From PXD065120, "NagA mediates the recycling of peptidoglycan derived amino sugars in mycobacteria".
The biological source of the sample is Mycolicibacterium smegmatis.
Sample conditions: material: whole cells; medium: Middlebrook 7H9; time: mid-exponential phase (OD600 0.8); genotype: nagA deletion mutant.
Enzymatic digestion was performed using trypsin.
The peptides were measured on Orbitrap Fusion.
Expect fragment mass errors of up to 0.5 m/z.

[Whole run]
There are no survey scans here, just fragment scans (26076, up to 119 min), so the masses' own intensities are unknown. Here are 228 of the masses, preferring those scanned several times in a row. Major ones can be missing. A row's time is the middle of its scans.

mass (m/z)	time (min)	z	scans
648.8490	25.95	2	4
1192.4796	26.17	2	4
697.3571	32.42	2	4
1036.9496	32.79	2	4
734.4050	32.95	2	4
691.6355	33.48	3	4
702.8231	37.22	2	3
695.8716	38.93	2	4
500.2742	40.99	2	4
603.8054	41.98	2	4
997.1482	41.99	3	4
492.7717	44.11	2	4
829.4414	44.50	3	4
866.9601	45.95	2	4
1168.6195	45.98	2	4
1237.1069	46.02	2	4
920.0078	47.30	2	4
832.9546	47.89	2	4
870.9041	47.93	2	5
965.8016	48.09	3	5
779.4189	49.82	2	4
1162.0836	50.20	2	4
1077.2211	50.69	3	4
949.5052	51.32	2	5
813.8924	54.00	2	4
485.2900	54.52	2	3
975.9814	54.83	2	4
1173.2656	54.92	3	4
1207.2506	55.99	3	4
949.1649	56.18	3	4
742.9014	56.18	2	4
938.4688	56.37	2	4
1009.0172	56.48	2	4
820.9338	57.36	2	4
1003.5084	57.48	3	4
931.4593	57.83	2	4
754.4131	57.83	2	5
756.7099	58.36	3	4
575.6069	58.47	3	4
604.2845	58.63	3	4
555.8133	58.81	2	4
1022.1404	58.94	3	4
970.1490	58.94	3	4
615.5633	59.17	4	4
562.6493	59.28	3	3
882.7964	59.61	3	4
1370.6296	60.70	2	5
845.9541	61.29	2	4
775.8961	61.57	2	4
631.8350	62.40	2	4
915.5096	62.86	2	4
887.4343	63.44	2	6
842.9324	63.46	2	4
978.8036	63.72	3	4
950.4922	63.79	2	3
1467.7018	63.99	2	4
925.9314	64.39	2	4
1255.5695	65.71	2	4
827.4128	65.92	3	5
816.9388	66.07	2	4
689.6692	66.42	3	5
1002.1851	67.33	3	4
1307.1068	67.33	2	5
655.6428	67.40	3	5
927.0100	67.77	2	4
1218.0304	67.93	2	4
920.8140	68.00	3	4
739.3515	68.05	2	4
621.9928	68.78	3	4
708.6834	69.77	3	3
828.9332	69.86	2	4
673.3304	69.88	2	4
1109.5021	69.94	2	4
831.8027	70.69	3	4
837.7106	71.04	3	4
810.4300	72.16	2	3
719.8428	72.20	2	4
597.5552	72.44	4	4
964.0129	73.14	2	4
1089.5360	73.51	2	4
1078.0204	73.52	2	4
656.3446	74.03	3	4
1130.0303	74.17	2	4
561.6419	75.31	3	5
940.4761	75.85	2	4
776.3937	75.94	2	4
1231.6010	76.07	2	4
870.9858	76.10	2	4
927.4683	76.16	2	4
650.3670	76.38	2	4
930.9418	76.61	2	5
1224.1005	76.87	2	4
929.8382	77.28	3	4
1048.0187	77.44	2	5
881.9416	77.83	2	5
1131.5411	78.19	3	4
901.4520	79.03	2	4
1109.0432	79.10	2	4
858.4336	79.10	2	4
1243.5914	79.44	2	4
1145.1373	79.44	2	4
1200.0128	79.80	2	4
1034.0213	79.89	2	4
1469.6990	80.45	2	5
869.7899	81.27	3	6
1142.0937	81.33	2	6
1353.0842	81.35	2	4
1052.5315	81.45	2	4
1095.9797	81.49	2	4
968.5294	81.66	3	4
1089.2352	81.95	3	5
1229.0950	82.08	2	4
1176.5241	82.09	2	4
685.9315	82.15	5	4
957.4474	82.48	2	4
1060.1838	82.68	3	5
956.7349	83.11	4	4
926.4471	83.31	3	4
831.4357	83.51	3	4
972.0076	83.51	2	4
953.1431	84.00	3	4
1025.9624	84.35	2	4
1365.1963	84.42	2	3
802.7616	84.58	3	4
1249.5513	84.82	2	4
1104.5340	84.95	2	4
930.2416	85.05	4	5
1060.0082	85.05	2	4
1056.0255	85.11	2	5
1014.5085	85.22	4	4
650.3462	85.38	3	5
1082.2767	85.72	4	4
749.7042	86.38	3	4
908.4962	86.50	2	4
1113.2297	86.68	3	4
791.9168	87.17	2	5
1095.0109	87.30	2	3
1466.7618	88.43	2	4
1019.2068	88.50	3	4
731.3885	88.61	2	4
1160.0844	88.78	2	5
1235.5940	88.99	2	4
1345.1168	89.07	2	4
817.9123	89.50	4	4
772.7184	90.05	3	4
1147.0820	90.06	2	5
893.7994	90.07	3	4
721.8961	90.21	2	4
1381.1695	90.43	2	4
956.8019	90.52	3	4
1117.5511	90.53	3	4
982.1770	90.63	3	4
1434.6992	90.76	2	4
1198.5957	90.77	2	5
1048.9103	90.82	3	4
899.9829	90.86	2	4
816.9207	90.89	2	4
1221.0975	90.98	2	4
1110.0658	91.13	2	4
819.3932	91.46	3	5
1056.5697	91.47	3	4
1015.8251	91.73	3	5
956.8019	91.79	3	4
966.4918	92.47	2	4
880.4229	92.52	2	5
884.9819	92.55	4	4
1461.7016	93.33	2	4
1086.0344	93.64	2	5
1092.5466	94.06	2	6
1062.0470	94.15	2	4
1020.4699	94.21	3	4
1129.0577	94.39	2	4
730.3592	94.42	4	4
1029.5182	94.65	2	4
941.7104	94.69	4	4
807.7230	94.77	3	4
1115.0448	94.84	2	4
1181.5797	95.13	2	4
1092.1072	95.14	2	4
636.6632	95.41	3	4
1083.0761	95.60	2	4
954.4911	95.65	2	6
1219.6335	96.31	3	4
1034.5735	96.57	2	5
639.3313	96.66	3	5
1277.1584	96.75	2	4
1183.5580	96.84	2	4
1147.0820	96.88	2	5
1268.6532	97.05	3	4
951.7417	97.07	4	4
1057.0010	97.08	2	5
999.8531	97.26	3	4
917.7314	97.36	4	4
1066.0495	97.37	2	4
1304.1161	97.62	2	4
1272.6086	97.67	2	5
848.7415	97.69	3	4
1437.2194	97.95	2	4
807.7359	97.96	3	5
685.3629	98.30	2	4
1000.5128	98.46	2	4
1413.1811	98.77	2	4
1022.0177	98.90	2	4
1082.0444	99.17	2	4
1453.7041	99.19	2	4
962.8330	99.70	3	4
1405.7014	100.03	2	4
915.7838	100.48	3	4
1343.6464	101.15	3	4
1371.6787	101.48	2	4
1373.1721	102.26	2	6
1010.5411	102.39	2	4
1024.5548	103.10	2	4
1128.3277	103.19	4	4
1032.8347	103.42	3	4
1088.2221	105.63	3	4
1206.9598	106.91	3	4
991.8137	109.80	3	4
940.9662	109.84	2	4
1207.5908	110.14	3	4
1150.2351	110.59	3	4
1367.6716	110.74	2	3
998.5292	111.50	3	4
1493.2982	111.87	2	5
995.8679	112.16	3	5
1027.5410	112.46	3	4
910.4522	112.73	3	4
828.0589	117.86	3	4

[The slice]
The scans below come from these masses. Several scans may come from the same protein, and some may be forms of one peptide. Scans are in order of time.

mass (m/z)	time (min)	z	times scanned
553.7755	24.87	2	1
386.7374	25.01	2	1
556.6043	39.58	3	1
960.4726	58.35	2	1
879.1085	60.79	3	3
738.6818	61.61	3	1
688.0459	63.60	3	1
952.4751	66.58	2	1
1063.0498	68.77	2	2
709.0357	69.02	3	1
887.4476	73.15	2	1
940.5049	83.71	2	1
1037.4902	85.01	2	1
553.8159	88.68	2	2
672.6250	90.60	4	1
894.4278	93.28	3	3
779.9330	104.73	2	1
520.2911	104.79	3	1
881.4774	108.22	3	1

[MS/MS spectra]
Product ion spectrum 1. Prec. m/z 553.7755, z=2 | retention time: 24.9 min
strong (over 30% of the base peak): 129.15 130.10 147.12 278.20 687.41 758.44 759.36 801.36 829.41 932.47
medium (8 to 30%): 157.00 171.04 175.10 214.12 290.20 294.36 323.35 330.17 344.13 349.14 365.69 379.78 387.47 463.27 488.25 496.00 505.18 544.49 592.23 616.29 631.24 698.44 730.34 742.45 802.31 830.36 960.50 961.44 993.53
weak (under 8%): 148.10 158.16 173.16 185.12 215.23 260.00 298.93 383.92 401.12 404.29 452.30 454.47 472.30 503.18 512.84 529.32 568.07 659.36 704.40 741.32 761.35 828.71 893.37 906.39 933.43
Putative IDs: {"LGGSSLSGDTGR": "90%"}
Source protein: 2-nitropropane dioxygenase, NPD (MSMEG_0992, A0QR56)
Identified fragments: 175.10 is y1, 505.18 is y5, 592.23 is y6, 993.53 is y11, 171.04 is b2, 659.36 is b8, 932.47 is b11, 157.00 is y1-H2O, 214.12 is y2-H2O, 488.25 is y5-NH3 or y11-H2O++, 933.43 is b11 iso1

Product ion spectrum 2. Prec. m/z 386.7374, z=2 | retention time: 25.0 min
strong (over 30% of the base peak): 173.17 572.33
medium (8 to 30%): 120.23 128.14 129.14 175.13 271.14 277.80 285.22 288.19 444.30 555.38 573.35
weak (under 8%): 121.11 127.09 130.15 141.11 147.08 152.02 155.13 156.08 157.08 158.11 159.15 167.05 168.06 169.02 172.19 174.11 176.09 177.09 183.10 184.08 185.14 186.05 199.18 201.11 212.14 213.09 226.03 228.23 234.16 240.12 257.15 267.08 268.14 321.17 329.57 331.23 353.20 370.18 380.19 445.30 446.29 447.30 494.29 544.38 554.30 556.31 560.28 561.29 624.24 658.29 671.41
Putative IDs: {"TVQGVIR": "99%"}
Source protein: thioredoxin-dependent peroxiredoxin (MSMEG_4753, A0R1H3)
Identified fragments: 175.13 is y1, 288.19 is y2, 444.30 is y4, 572.33 is y5, 201.11 is b2, 157.08 is y1-H2O, 158.11 is y1-NH3, 271.14 is y2-NH3, 554.30 is y5-H2O, 555.38 is y5-NH3, 183.10 is b2-H2O, 173.17 is a2, 445.30 is y4 iso1, 556.31 is y5-NH3 iso1, 573.35 is y5 iso1

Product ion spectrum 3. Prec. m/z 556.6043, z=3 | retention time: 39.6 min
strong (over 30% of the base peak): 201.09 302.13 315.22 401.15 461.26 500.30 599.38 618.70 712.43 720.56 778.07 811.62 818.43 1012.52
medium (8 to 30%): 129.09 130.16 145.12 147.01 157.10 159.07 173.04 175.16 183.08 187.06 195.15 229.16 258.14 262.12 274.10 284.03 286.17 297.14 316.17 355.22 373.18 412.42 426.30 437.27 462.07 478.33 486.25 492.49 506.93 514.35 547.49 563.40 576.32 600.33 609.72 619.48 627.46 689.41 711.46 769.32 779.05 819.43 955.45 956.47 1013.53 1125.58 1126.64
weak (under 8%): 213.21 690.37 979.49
Putative IDs: {"LDGEQLGHEIDAQSR": "99%"}
Source protein: mannose-6-phosphate isomerase (manA, I7G517)
Identified fragments: 175.16 is y1, 262.12 is y2, 461.26 is y4, 576.32 is y5, 689.41 is y6, 818.43 is y7, 955.45 is y8, 478.33 is y8++, 1012.52 is y9, 506.93 is y9++, 1125.58 is y10, 563.40 is y10++, 627.46 is y11++, 720.56 is y13++, 778.07 is y14++, 229.16 is b2, 286.17 is b3, 979.49 is b9, 157.10 is y1-H2O, 373.18 is y3-NH3, 201.09 is a2, 258.14 is a3, 462.07 is y4 iso1, 690.37 is y6 iso1, 819.43 is y7 iso1, 956.47 is y8 iso1, 1013.53 is y9 iso1, 1126.64 is y10 iso1

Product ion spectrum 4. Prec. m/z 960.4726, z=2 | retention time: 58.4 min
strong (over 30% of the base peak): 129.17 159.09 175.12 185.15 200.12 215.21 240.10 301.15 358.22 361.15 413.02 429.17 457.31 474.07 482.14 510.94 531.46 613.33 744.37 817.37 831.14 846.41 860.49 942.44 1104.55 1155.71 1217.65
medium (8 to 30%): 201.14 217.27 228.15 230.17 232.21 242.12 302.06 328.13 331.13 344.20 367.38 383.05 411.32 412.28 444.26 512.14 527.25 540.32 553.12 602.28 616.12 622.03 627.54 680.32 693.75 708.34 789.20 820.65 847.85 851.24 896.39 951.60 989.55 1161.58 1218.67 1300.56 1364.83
Putative IDs: {"TGAQVVM[Oxidation]LDEPTSAISER": "99%"}
Source protein: Ribose transport ATP-binding protein RbsA (MSMEG_3602, A0QYB7)
Identified fragments: 175.12 is y1, 860.49 is y8, 989.55 is y9, 1104.55 is y10, 553.12 is y10++, 1217.65 is y11, 846.41 is y15++, 159.09 is b2, 230.17 is b3, 358.22 is b4, 457.31 is b5, 951.60 is p-H2O++, 1218.67 is y11 iso1

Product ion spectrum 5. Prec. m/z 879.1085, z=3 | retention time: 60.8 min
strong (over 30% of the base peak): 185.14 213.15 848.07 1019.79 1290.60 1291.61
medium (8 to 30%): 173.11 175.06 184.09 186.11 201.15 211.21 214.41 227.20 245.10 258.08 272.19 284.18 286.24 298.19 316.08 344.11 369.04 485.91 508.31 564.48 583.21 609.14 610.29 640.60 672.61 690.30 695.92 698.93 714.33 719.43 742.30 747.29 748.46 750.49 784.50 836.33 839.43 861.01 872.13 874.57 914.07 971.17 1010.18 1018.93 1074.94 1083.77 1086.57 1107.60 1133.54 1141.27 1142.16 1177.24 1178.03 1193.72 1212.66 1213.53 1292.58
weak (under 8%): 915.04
Putative IDs: {"VLAADEPLSLQAHPSAAQAQEGFER": "99%"}
Source protein: mannose-6-phosphate isomerase (manA, I7G517)
Identified fragments: 175.06 is y1, 508.31 is y4, 836.33 is y7, 1193.72 is y11, 1290.60 is y12, 714.33 is y13++, 914.07 is y17++, 1018.93 is y19++, 1083.77 is y20++, 1141.27 is y21++, 213.15 is b2, 284.18 is b3, 747.29 is y6-H2O, 185.14 is a2

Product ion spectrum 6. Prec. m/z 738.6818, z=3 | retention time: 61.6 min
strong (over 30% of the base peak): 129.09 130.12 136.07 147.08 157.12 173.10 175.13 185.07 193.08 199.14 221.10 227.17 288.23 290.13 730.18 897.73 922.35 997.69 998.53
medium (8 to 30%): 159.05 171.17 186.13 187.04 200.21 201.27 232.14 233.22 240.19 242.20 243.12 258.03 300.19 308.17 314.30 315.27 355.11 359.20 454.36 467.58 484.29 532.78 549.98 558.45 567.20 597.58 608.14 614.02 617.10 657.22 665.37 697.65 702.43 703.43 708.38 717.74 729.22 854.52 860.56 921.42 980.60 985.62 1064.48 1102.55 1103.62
Putative IDs: unassigned

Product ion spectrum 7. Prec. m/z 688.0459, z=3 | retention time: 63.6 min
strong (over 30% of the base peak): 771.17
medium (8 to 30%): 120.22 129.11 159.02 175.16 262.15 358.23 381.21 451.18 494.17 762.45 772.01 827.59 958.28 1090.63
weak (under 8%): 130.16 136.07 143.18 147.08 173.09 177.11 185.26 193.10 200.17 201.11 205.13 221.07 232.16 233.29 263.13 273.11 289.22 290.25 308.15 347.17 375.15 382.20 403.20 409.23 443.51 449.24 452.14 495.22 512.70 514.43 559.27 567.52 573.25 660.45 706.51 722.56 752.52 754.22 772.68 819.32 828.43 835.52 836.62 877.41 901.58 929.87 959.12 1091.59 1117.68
Putative IDs: {"FGGFIPGIRPGKPTADYLR": "99%"}
Source protein: Protein translocase subunit SecY (secY, I7F8N2)
Identified fragments: 175.16 is y1, 451.18 is y3, 835.52 is y7, 1117.68 is y10, 559.27 is y10++, 722.56 is y13++, 771.17 is y14++, 827.59 is y15++, 958.28 is y18++, 205.13 is b2, 262.15 is b3, 409.23 is b4, 177.11 is a2, 381.21 is a4, 120.22 is imm F, 136.07 is imm Y, 452.14 is y3 iso1

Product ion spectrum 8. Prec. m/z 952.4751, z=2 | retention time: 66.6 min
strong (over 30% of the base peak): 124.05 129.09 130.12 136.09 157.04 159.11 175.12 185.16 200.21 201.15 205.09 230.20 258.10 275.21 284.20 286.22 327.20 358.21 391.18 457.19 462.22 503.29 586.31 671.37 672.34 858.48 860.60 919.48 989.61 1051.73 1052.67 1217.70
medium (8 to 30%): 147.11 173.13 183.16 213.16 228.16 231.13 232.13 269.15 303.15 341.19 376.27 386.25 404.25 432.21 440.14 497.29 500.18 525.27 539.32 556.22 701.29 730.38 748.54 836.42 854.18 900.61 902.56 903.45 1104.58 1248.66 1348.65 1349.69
Compared with scan 4, the neutral mass is about 16.00 Da lighter. Recurring here: scan 4's b3, b4, b5, y1, y8, y9, y10 and y11.
Putative IDs: {"TGAQVVMLDEPTSAISER": "99%"}
Source protein: Ribose transport ATP-binding protein RbsA (MSMEG_3602, A0QYB7)
Identified fragments: 175.12 is y1, 391.18 is y3, 860.60 is y8, 989.61 is y9, 1104.58 is y10, 1217.70 is y11, 1348.65 is y12, 159.11 is b2, 230.20 is b3, 358.21 is b4, 457.19 is b5, 556.22 is b6, 157.04 is y1-H2O, 213.16 is b3-NH3, 341.19 is b4-NH3, 440.14 is b5-NH3, 539.32 is b6-NH3, 1349.69 is y12 iso1

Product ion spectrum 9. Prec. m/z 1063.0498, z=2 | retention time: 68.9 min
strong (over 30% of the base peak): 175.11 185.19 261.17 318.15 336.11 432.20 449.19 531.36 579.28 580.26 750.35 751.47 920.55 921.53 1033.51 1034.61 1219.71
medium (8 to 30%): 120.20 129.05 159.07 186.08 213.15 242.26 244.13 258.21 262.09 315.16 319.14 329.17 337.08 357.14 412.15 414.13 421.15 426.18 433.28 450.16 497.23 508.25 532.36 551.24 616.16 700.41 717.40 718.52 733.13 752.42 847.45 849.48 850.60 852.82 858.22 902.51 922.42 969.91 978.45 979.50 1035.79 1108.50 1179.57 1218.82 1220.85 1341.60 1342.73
Putative IDs: {"STFLVDEDGKIAVAQYNVR": "99%"}
Source protein: thioredoxin-dependent peroxiredoxin (MSMEG_4753, A0R1H3)
Identified fragments: 175.11 is y1, 551.24 is y4, 750.35 is y6, 849.48 is y7, 920.55 is y8, 1033.51 is y9, 1218.82 is y11, 336.11 is b3, 449.19 is b4, 902.51 is y8-H2O, 318.15 is b3-H2O, 421.15 is a4, 120.20 is imm F

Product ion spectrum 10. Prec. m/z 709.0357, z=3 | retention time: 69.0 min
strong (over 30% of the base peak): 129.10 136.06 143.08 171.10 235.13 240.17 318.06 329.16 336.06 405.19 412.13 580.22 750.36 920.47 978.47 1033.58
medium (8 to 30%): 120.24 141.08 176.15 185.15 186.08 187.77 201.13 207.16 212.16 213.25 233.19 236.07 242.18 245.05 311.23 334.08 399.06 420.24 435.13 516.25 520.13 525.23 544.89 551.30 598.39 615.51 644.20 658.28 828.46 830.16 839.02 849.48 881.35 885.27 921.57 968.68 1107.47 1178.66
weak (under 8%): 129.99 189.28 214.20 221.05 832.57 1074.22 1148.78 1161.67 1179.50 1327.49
Same neutral mass as scan 9, at another charge and at about the same time. The peaks in common include scan 9's b3, y4, y6, y7, y8 and y9.
Putative IDs: {"STFLVDEDGKIAVAQYNVR": "99%"}
Source protein: thioredoxin-dependent peroxiredoxin (MSMEG_4753, A0R1H3)
Identified fragments: 551.30 is y4, 750.36 is y6, 849.48 is y7, 920.47 is y8, 1033.58 is y9, 1161.67 is y10, 839.02 is y15++, 189.28 is b2, 336.06 is b3, 832.57 is y7-NH3, 171.10 is b2-H2O, 318.06 is b3-H2O, 120.24 is imm F, 136.06 is imm Y, 921.57 is y8 iso1

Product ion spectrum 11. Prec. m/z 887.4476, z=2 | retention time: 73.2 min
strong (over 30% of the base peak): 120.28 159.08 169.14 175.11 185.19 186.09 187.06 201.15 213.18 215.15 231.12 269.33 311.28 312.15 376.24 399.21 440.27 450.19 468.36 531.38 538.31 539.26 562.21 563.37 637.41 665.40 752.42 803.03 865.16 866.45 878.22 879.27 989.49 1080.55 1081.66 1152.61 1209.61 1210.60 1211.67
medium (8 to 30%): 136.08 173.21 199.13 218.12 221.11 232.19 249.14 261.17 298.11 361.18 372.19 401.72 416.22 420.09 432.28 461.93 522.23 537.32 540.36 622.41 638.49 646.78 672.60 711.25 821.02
Putative IDs: {"VIVYFYPAASTPGC[Carbamidomethyl]TK": "80%"}
Source protein: thioredoxin-dependent peroxiredoxin (MSMEG_4753, A0R1H3), if the peptide is right
Identified fragments: 562.21 is y5, 989.49 is y10, 1152.61 is y11, 213.18 is b2, 312.15 is b3, 622.41 is b5, 185.19 is a2, 878.22 is p-H2O++, 879.27 is p-NH3++, 120.28 is imm F, 136.08 is imm Y

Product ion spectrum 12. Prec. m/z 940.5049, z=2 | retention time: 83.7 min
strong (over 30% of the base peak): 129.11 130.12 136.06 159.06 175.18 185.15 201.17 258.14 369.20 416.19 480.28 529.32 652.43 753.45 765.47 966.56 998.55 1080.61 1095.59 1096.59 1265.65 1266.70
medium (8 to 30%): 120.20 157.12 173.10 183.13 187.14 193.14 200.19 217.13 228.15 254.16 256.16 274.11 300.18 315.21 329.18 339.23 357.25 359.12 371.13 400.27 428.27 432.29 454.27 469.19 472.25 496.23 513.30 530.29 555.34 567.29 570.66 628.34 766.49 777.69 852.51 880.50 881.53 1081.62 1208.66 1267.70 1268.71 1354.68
Putative IDs: {"VGVASLSWSLDHVGPLSR": "99%"}
Source protein: Amidase (amiD, I7FF89)
Identified fragments: 175.18 is y1, 472.25 is y4, 529.32 is y5, 628.34 is y6, 765.47 is y7, 880.50 is y8, 1080.61 is y10, 1266.70 is y11, 777.69 is y14++, 157.12 is b2, 256.16 is b3, 753.45 is b15++, 357.25 is y3-H2O, 454.27 is y4-H2O, 129.11 is a2, 228.15 is a3, 159.06 is imm W, 766.49 is y7 iso1, 1081.62 is y10 iso1, 1267.70 is y11 iso1

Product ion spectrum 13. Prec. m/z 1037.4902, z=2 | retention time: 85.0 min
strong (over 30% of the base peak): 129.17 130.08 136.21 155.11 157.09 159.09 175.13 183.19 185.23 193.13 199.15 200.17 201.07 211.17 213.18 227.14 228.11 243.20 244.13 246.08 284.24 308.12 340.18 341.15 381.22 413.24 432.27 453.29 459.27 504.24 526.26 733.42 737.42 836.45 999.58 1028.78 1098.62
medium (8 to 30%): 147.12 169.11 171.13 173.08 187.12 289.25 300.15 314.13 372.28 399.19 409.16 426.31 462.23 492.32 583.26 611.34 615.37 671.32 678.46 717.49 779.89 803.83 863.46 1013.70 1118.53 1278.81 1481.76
Putative IDs: {"TSGYLAGPNDVYVSMNMVR": "90%"}
Source protein: Transcription termination factor Rho (rho, I7G6F1)
Identified fragments: 175.13 is y1, 737.42 is y6, 836.45 is y7, 999.58 is y8, 1098.62 is y9, 1481.76 is y13, 246.08 is b3, 409.16 is b4, 157.09 is y1-H2O, 171.13 is b2-H2O, 228.11 is b3-H2O, 504.24 is b5-H2O, 381.22 is a4, 1028.78 is p-H2O++, 136.21 is imm Y

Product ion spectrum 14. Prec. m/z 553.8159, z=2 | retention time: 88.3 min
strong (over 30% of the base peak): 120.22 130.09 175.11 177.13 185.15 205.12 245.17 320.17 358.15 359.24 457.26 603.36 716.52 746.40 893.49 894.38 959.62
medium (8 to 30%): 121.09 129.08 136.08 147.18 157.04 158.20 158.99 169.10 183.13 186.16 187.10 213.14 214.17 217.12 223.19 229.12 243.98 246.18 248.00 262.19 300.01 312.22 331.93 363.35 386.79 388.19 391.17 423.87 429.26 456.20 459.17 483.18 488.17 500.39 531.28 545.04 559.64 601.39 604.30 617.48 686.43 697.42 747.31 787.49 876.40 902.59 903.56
Putative IDs: {"FGDALPFLVK": "99%"}
Source protein: mannose-6-phosphate isomerase (manA, I7G517)
Identified fragments: 147.18 is y1, 246.18 is y2, 603.36 is y5, 716.52 is y6, 787.49 is y7, 902.59 is y8, 959.62 is y9, 205.12 is b2, 320.17 is b3, 391.17 is b4, 601.39 is b6, 129.08 is y1-H2O, 130.09 is y1-NH3, 229.12 is y2-NH3, 187.10 is b2-H2O, 177.13 is a2, 545.04 is p-H2O++, 604.30 is y5 iso1

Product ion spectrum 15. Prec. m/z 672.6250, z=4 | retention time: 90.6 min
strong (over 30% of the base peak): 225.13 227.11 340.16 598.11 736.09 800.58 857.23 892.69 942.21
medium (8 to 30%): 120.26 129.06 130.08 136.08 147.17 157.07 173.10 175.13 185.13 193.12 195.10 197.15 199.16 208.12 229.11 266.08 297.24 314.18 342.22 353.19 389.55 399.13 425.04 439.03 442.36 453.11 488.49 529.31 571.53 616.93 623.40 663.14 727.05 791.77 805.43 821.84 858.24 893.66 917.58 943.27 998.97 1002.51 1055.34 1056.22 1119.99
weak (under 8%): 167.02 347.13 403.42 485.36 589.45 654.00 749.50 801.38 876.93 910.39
Putative IDs: {"SHKPELLVALEEFHALAGFRPVAR": "99%"}
Source protein: mannose-6-phosphate isomerase (manA, I7G517)
Identified fragments: 175.13 is y1, 173.10 is y3++, 442.36 is y4, 529.31 is y10++, 736.09 is y13++, 800.58 is y14++, 857.23 is y15++, 892.69 is y16++, 942.21 is y17++, 998.97 is y18++, 1055.34 is y19++, 1119.99 is y20++, 225.13 is b2, 353.19 is b3, 347.13 is b6++, 805.43 is b7, 403.42 is b7++, 453.11 is b8++, 488.49 is b9++, 749.50 is b20+++, 157.07 is y1-H2O, 229.11 is y2-NH3, 197.15 is a2, 598.11 is y11++ or y5, 120.26 is imm F

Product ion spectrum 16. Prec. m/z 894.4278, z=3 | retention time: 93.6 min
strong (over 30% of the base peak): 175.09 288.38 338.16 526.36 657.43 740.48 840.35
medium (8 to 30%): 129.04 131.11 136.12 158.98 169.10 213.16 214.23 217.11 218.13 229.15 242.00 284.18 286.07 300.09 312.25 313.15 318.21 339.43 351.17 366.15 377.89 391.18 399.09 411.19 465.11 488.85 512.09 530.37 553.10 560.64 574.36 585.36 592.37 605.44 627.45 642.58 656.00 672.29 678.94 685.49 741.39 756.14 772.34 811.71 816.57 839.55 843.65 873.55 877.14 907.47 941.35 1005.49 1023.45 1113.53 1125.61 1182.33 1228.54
Putative IDs: {"LQAGDTAPAFSLPDADGNTVSLSDYR": "90%"}
Source protein: thioredoxin-dependent peroxiredoxin (MSMEG_4753, A0R1H3)
Identified fragments: 175.09 is y1, 338.16 is y2, 740.48 is y6, 839.55 is y7, 657.43 is b7, 136.12 is imm Y, 741.39 is y6 iso1

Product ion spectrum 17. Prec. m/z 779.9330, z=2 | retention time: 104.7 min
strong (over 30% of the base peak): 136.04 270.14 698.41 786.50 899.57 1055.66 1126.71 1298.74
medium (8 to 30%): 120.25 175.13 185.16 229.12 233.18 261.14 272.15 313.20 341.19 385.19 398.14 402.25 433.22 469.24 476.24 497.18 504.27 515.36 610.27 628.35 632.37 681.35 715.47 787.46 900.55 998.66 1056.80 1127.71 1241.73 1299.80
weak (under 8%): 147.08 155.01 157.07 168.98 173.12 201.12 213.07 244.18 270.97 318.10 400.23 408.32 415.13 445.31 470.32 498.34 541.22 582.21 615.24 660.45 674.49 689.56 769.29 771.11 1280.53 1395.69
Putative IDs: {"YPGDAGVLASLLLNR": "99%"}
Source protein: mannose-6-phosphate isomerase (manA, I7G517)
Identified fragments: 175.13 is y1, 402.25 is y3, 515.36 is y4, 628.35 is y5, 715.47 is y6, 786.50 is y7, 899.57 is y8, 998.66 is y9, 1055.66 is y10, 1126.71 is y11, 1241.73 is y12, 1298.74 is y13, 1395.69 is y14, 261.14 is b2, 318.10 is b3, 433.22 is b4, 504.27 is b5, 660.45 is b7, 157.07 is y1-H2O, 272.15 is y2-NH3, 385.19 is y3-NH3, 689.56 is y14-H2O++, 415.13 is b4-H2O, 233.18 is a2, 476.24 is a5, 698.41 is y14++ or y6-NH3, 771.11 is p-H2O++, 787.46 is y7 iso1, 900.55 is y8 iso1, 1056.80 is y10 iso1, 1127.71 is y11 iso1, 1299.80 is y13 iso1

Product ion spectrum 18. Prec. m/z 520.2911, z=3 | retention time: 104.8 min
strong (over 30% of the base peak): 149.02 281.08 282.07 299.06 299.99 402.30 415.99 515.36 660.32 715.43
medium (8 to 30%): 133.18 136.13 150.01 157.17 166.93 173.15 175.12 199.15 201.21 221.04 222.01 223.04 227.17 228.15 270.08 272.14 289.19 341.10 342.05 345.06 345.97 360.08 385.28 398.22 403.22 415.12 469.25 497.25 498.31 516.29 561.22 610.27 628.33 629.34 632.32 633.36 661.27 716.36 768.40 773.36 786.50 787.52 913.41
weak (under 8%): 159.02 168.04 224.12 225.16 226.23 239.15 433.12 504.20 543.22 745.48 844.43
The same neutral mass as scan 17, in a different charge state and at about the same time. The peaks in common include scan 17's b5, b7, y1, y3, y4, y5, y6 and y7.
Putative IDs: {"YPGDAGVLASLLLNR": "99%"}
Source protein: mannose-6-phosphate isomerase (manA, I7G517)
Identified fragments: 175.12 is y1, 289.19 is y2, 402.30 is y3, 515.36 is y4, 628.33 is y5, 715.43 is y6, 786.50 is y7, 433.12 is b4, 504.20 is b5, 561.22 is b6, 660.32 is b7, 773.36 is b8, 844.43 is b9, 157.17 is y1-H2O, 272.14 is y2-NH3, 543.22 is b6-H2O, 913.41 is b10-H2O, 136.13 is imm Y, 403.22 is y3 iso1, 516.29 is y4 iso1, 629.34 is y5 iso1, 661.27 is b7 iso1, 716.36 is y6 iso1, 787.52 is y7 iso1

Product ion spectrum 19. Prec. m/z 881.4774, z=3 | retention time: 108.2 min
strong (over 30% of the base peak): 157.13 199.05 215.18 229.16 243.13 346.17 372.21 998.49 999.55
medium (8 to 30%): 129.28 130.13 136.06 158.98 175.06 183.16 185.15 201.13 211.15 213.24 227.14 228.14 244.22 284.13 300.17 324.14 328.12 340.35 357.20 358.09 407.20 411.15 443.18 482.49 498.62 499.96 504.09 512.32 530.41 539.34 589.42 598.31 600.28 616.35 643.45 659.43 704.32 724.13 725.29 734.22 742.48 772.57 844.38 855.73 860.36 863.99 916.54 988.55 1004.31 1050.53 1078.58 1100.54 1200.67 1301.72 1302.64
Putative IDs: {"LEEVEPLLTAFVTTTPELALEQAK": "90%"}
Source protein: Amidase (amiD, I7FF89)
Identified fragments: 346.17 is y3, 659.43 is y6, 998.49 is y9, 499.96 is y9++, 1200.67 is y11, 1301.72 is y12, 860.36 is y16++, 243.13 is b2, 372.21 is b3, 600.28 is b5, 201.13 is y2-NH3, 215.18 is a2, 772.57 is b14++ or y7, 999.55 is y9 iso1, 1302.64 is y12 iso1

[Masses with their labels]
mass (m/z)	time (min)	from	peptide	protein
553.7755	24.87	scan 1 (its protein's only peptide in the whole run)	LGGSSLSGDTGR	2-nitropropane dioxygenase, NPD (A0QR56) (rests on one peptide)
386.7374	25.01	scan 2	TVQGVIR	thioredoxin-dependent peroxiredoxin (A0R1H3)
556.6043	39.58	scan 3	LDGEQLGHEIDAQSR	manA
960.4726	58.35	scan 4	TGAQVVM[Oxidation]LDEPTSAISER	Ribose transport ATP-binding protein RbsA (A0QYB7)
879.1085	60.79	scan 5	VLAADEPLSLQAHPSAAQAQEGFER	manA
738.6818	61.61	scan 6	not assigned	-
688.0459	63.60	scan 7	FGGFIPGIRPGKPTADYLR	secY
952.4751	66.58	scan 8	TGAQVVMLDEPTSAISER	Ribose transport ATP-binding protein RbsA (A0QYB7)
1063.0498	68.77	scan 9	STFLVDEDGKIAVAQYNVR	thioredoxin-dependent peroxiredoxin (A0R1H3)
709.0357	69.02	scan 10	STFLVDEDGKIAVAQYNVR	thioredoxin-dependent peroxiredoxin (A0R1H3)
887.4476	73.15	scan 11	VIVYFYPAASTPGC[Carbamidomethyl]TK (uncertain)	thioredoxin-dependent peroxiredoxin (A0R1H3), if the peptide is right
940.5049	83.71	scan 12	VGVASLSWSLDHVGPLSR	amiD
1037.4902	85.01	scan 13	TSGYLAGPNDVYVSMNMVR	rho
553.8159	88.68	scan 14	FGDALPFLVK	manA
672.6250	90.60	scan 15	SHKPELLVALEEFHALAGFRPVAR	manA
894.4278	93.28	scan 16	LQAGDTAPAFSLPDADGNTVSLSDYR	thioredoxin-dependent peroxiredoxin (A0R1H3)
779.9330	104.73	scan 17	YPGDAGVLASLLLNR	manA
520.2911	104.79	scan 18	YPGDAGVLASLLLNR	manA
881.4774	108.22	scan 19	LEEVEPLLTAFVTTTPELALEQAK	amiD

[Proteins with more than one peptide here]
- Scans 2, 9, 10 and 16: 3 peptides of thioredoxin-dependent peroxiredoxin (MSMEG_4753, A0R1H3). These scans cover residues 7-32 and 118-143 of its 157 residues. Scan 11 may belong here too.
- Scans 3, 5, 14, 15, 17 and 18: 5 peptides of mannose-6-phosphate isomerase (manA, I7G517). These scans cover residues 77-111, 130-153, 233-247 and 337-351 of its 408 residues.
- Scans 12 and 19: 2 peptides of Amidase (amiD, I7FF89). These scans cover residues 33-56 and 196-213 of its 468 residues.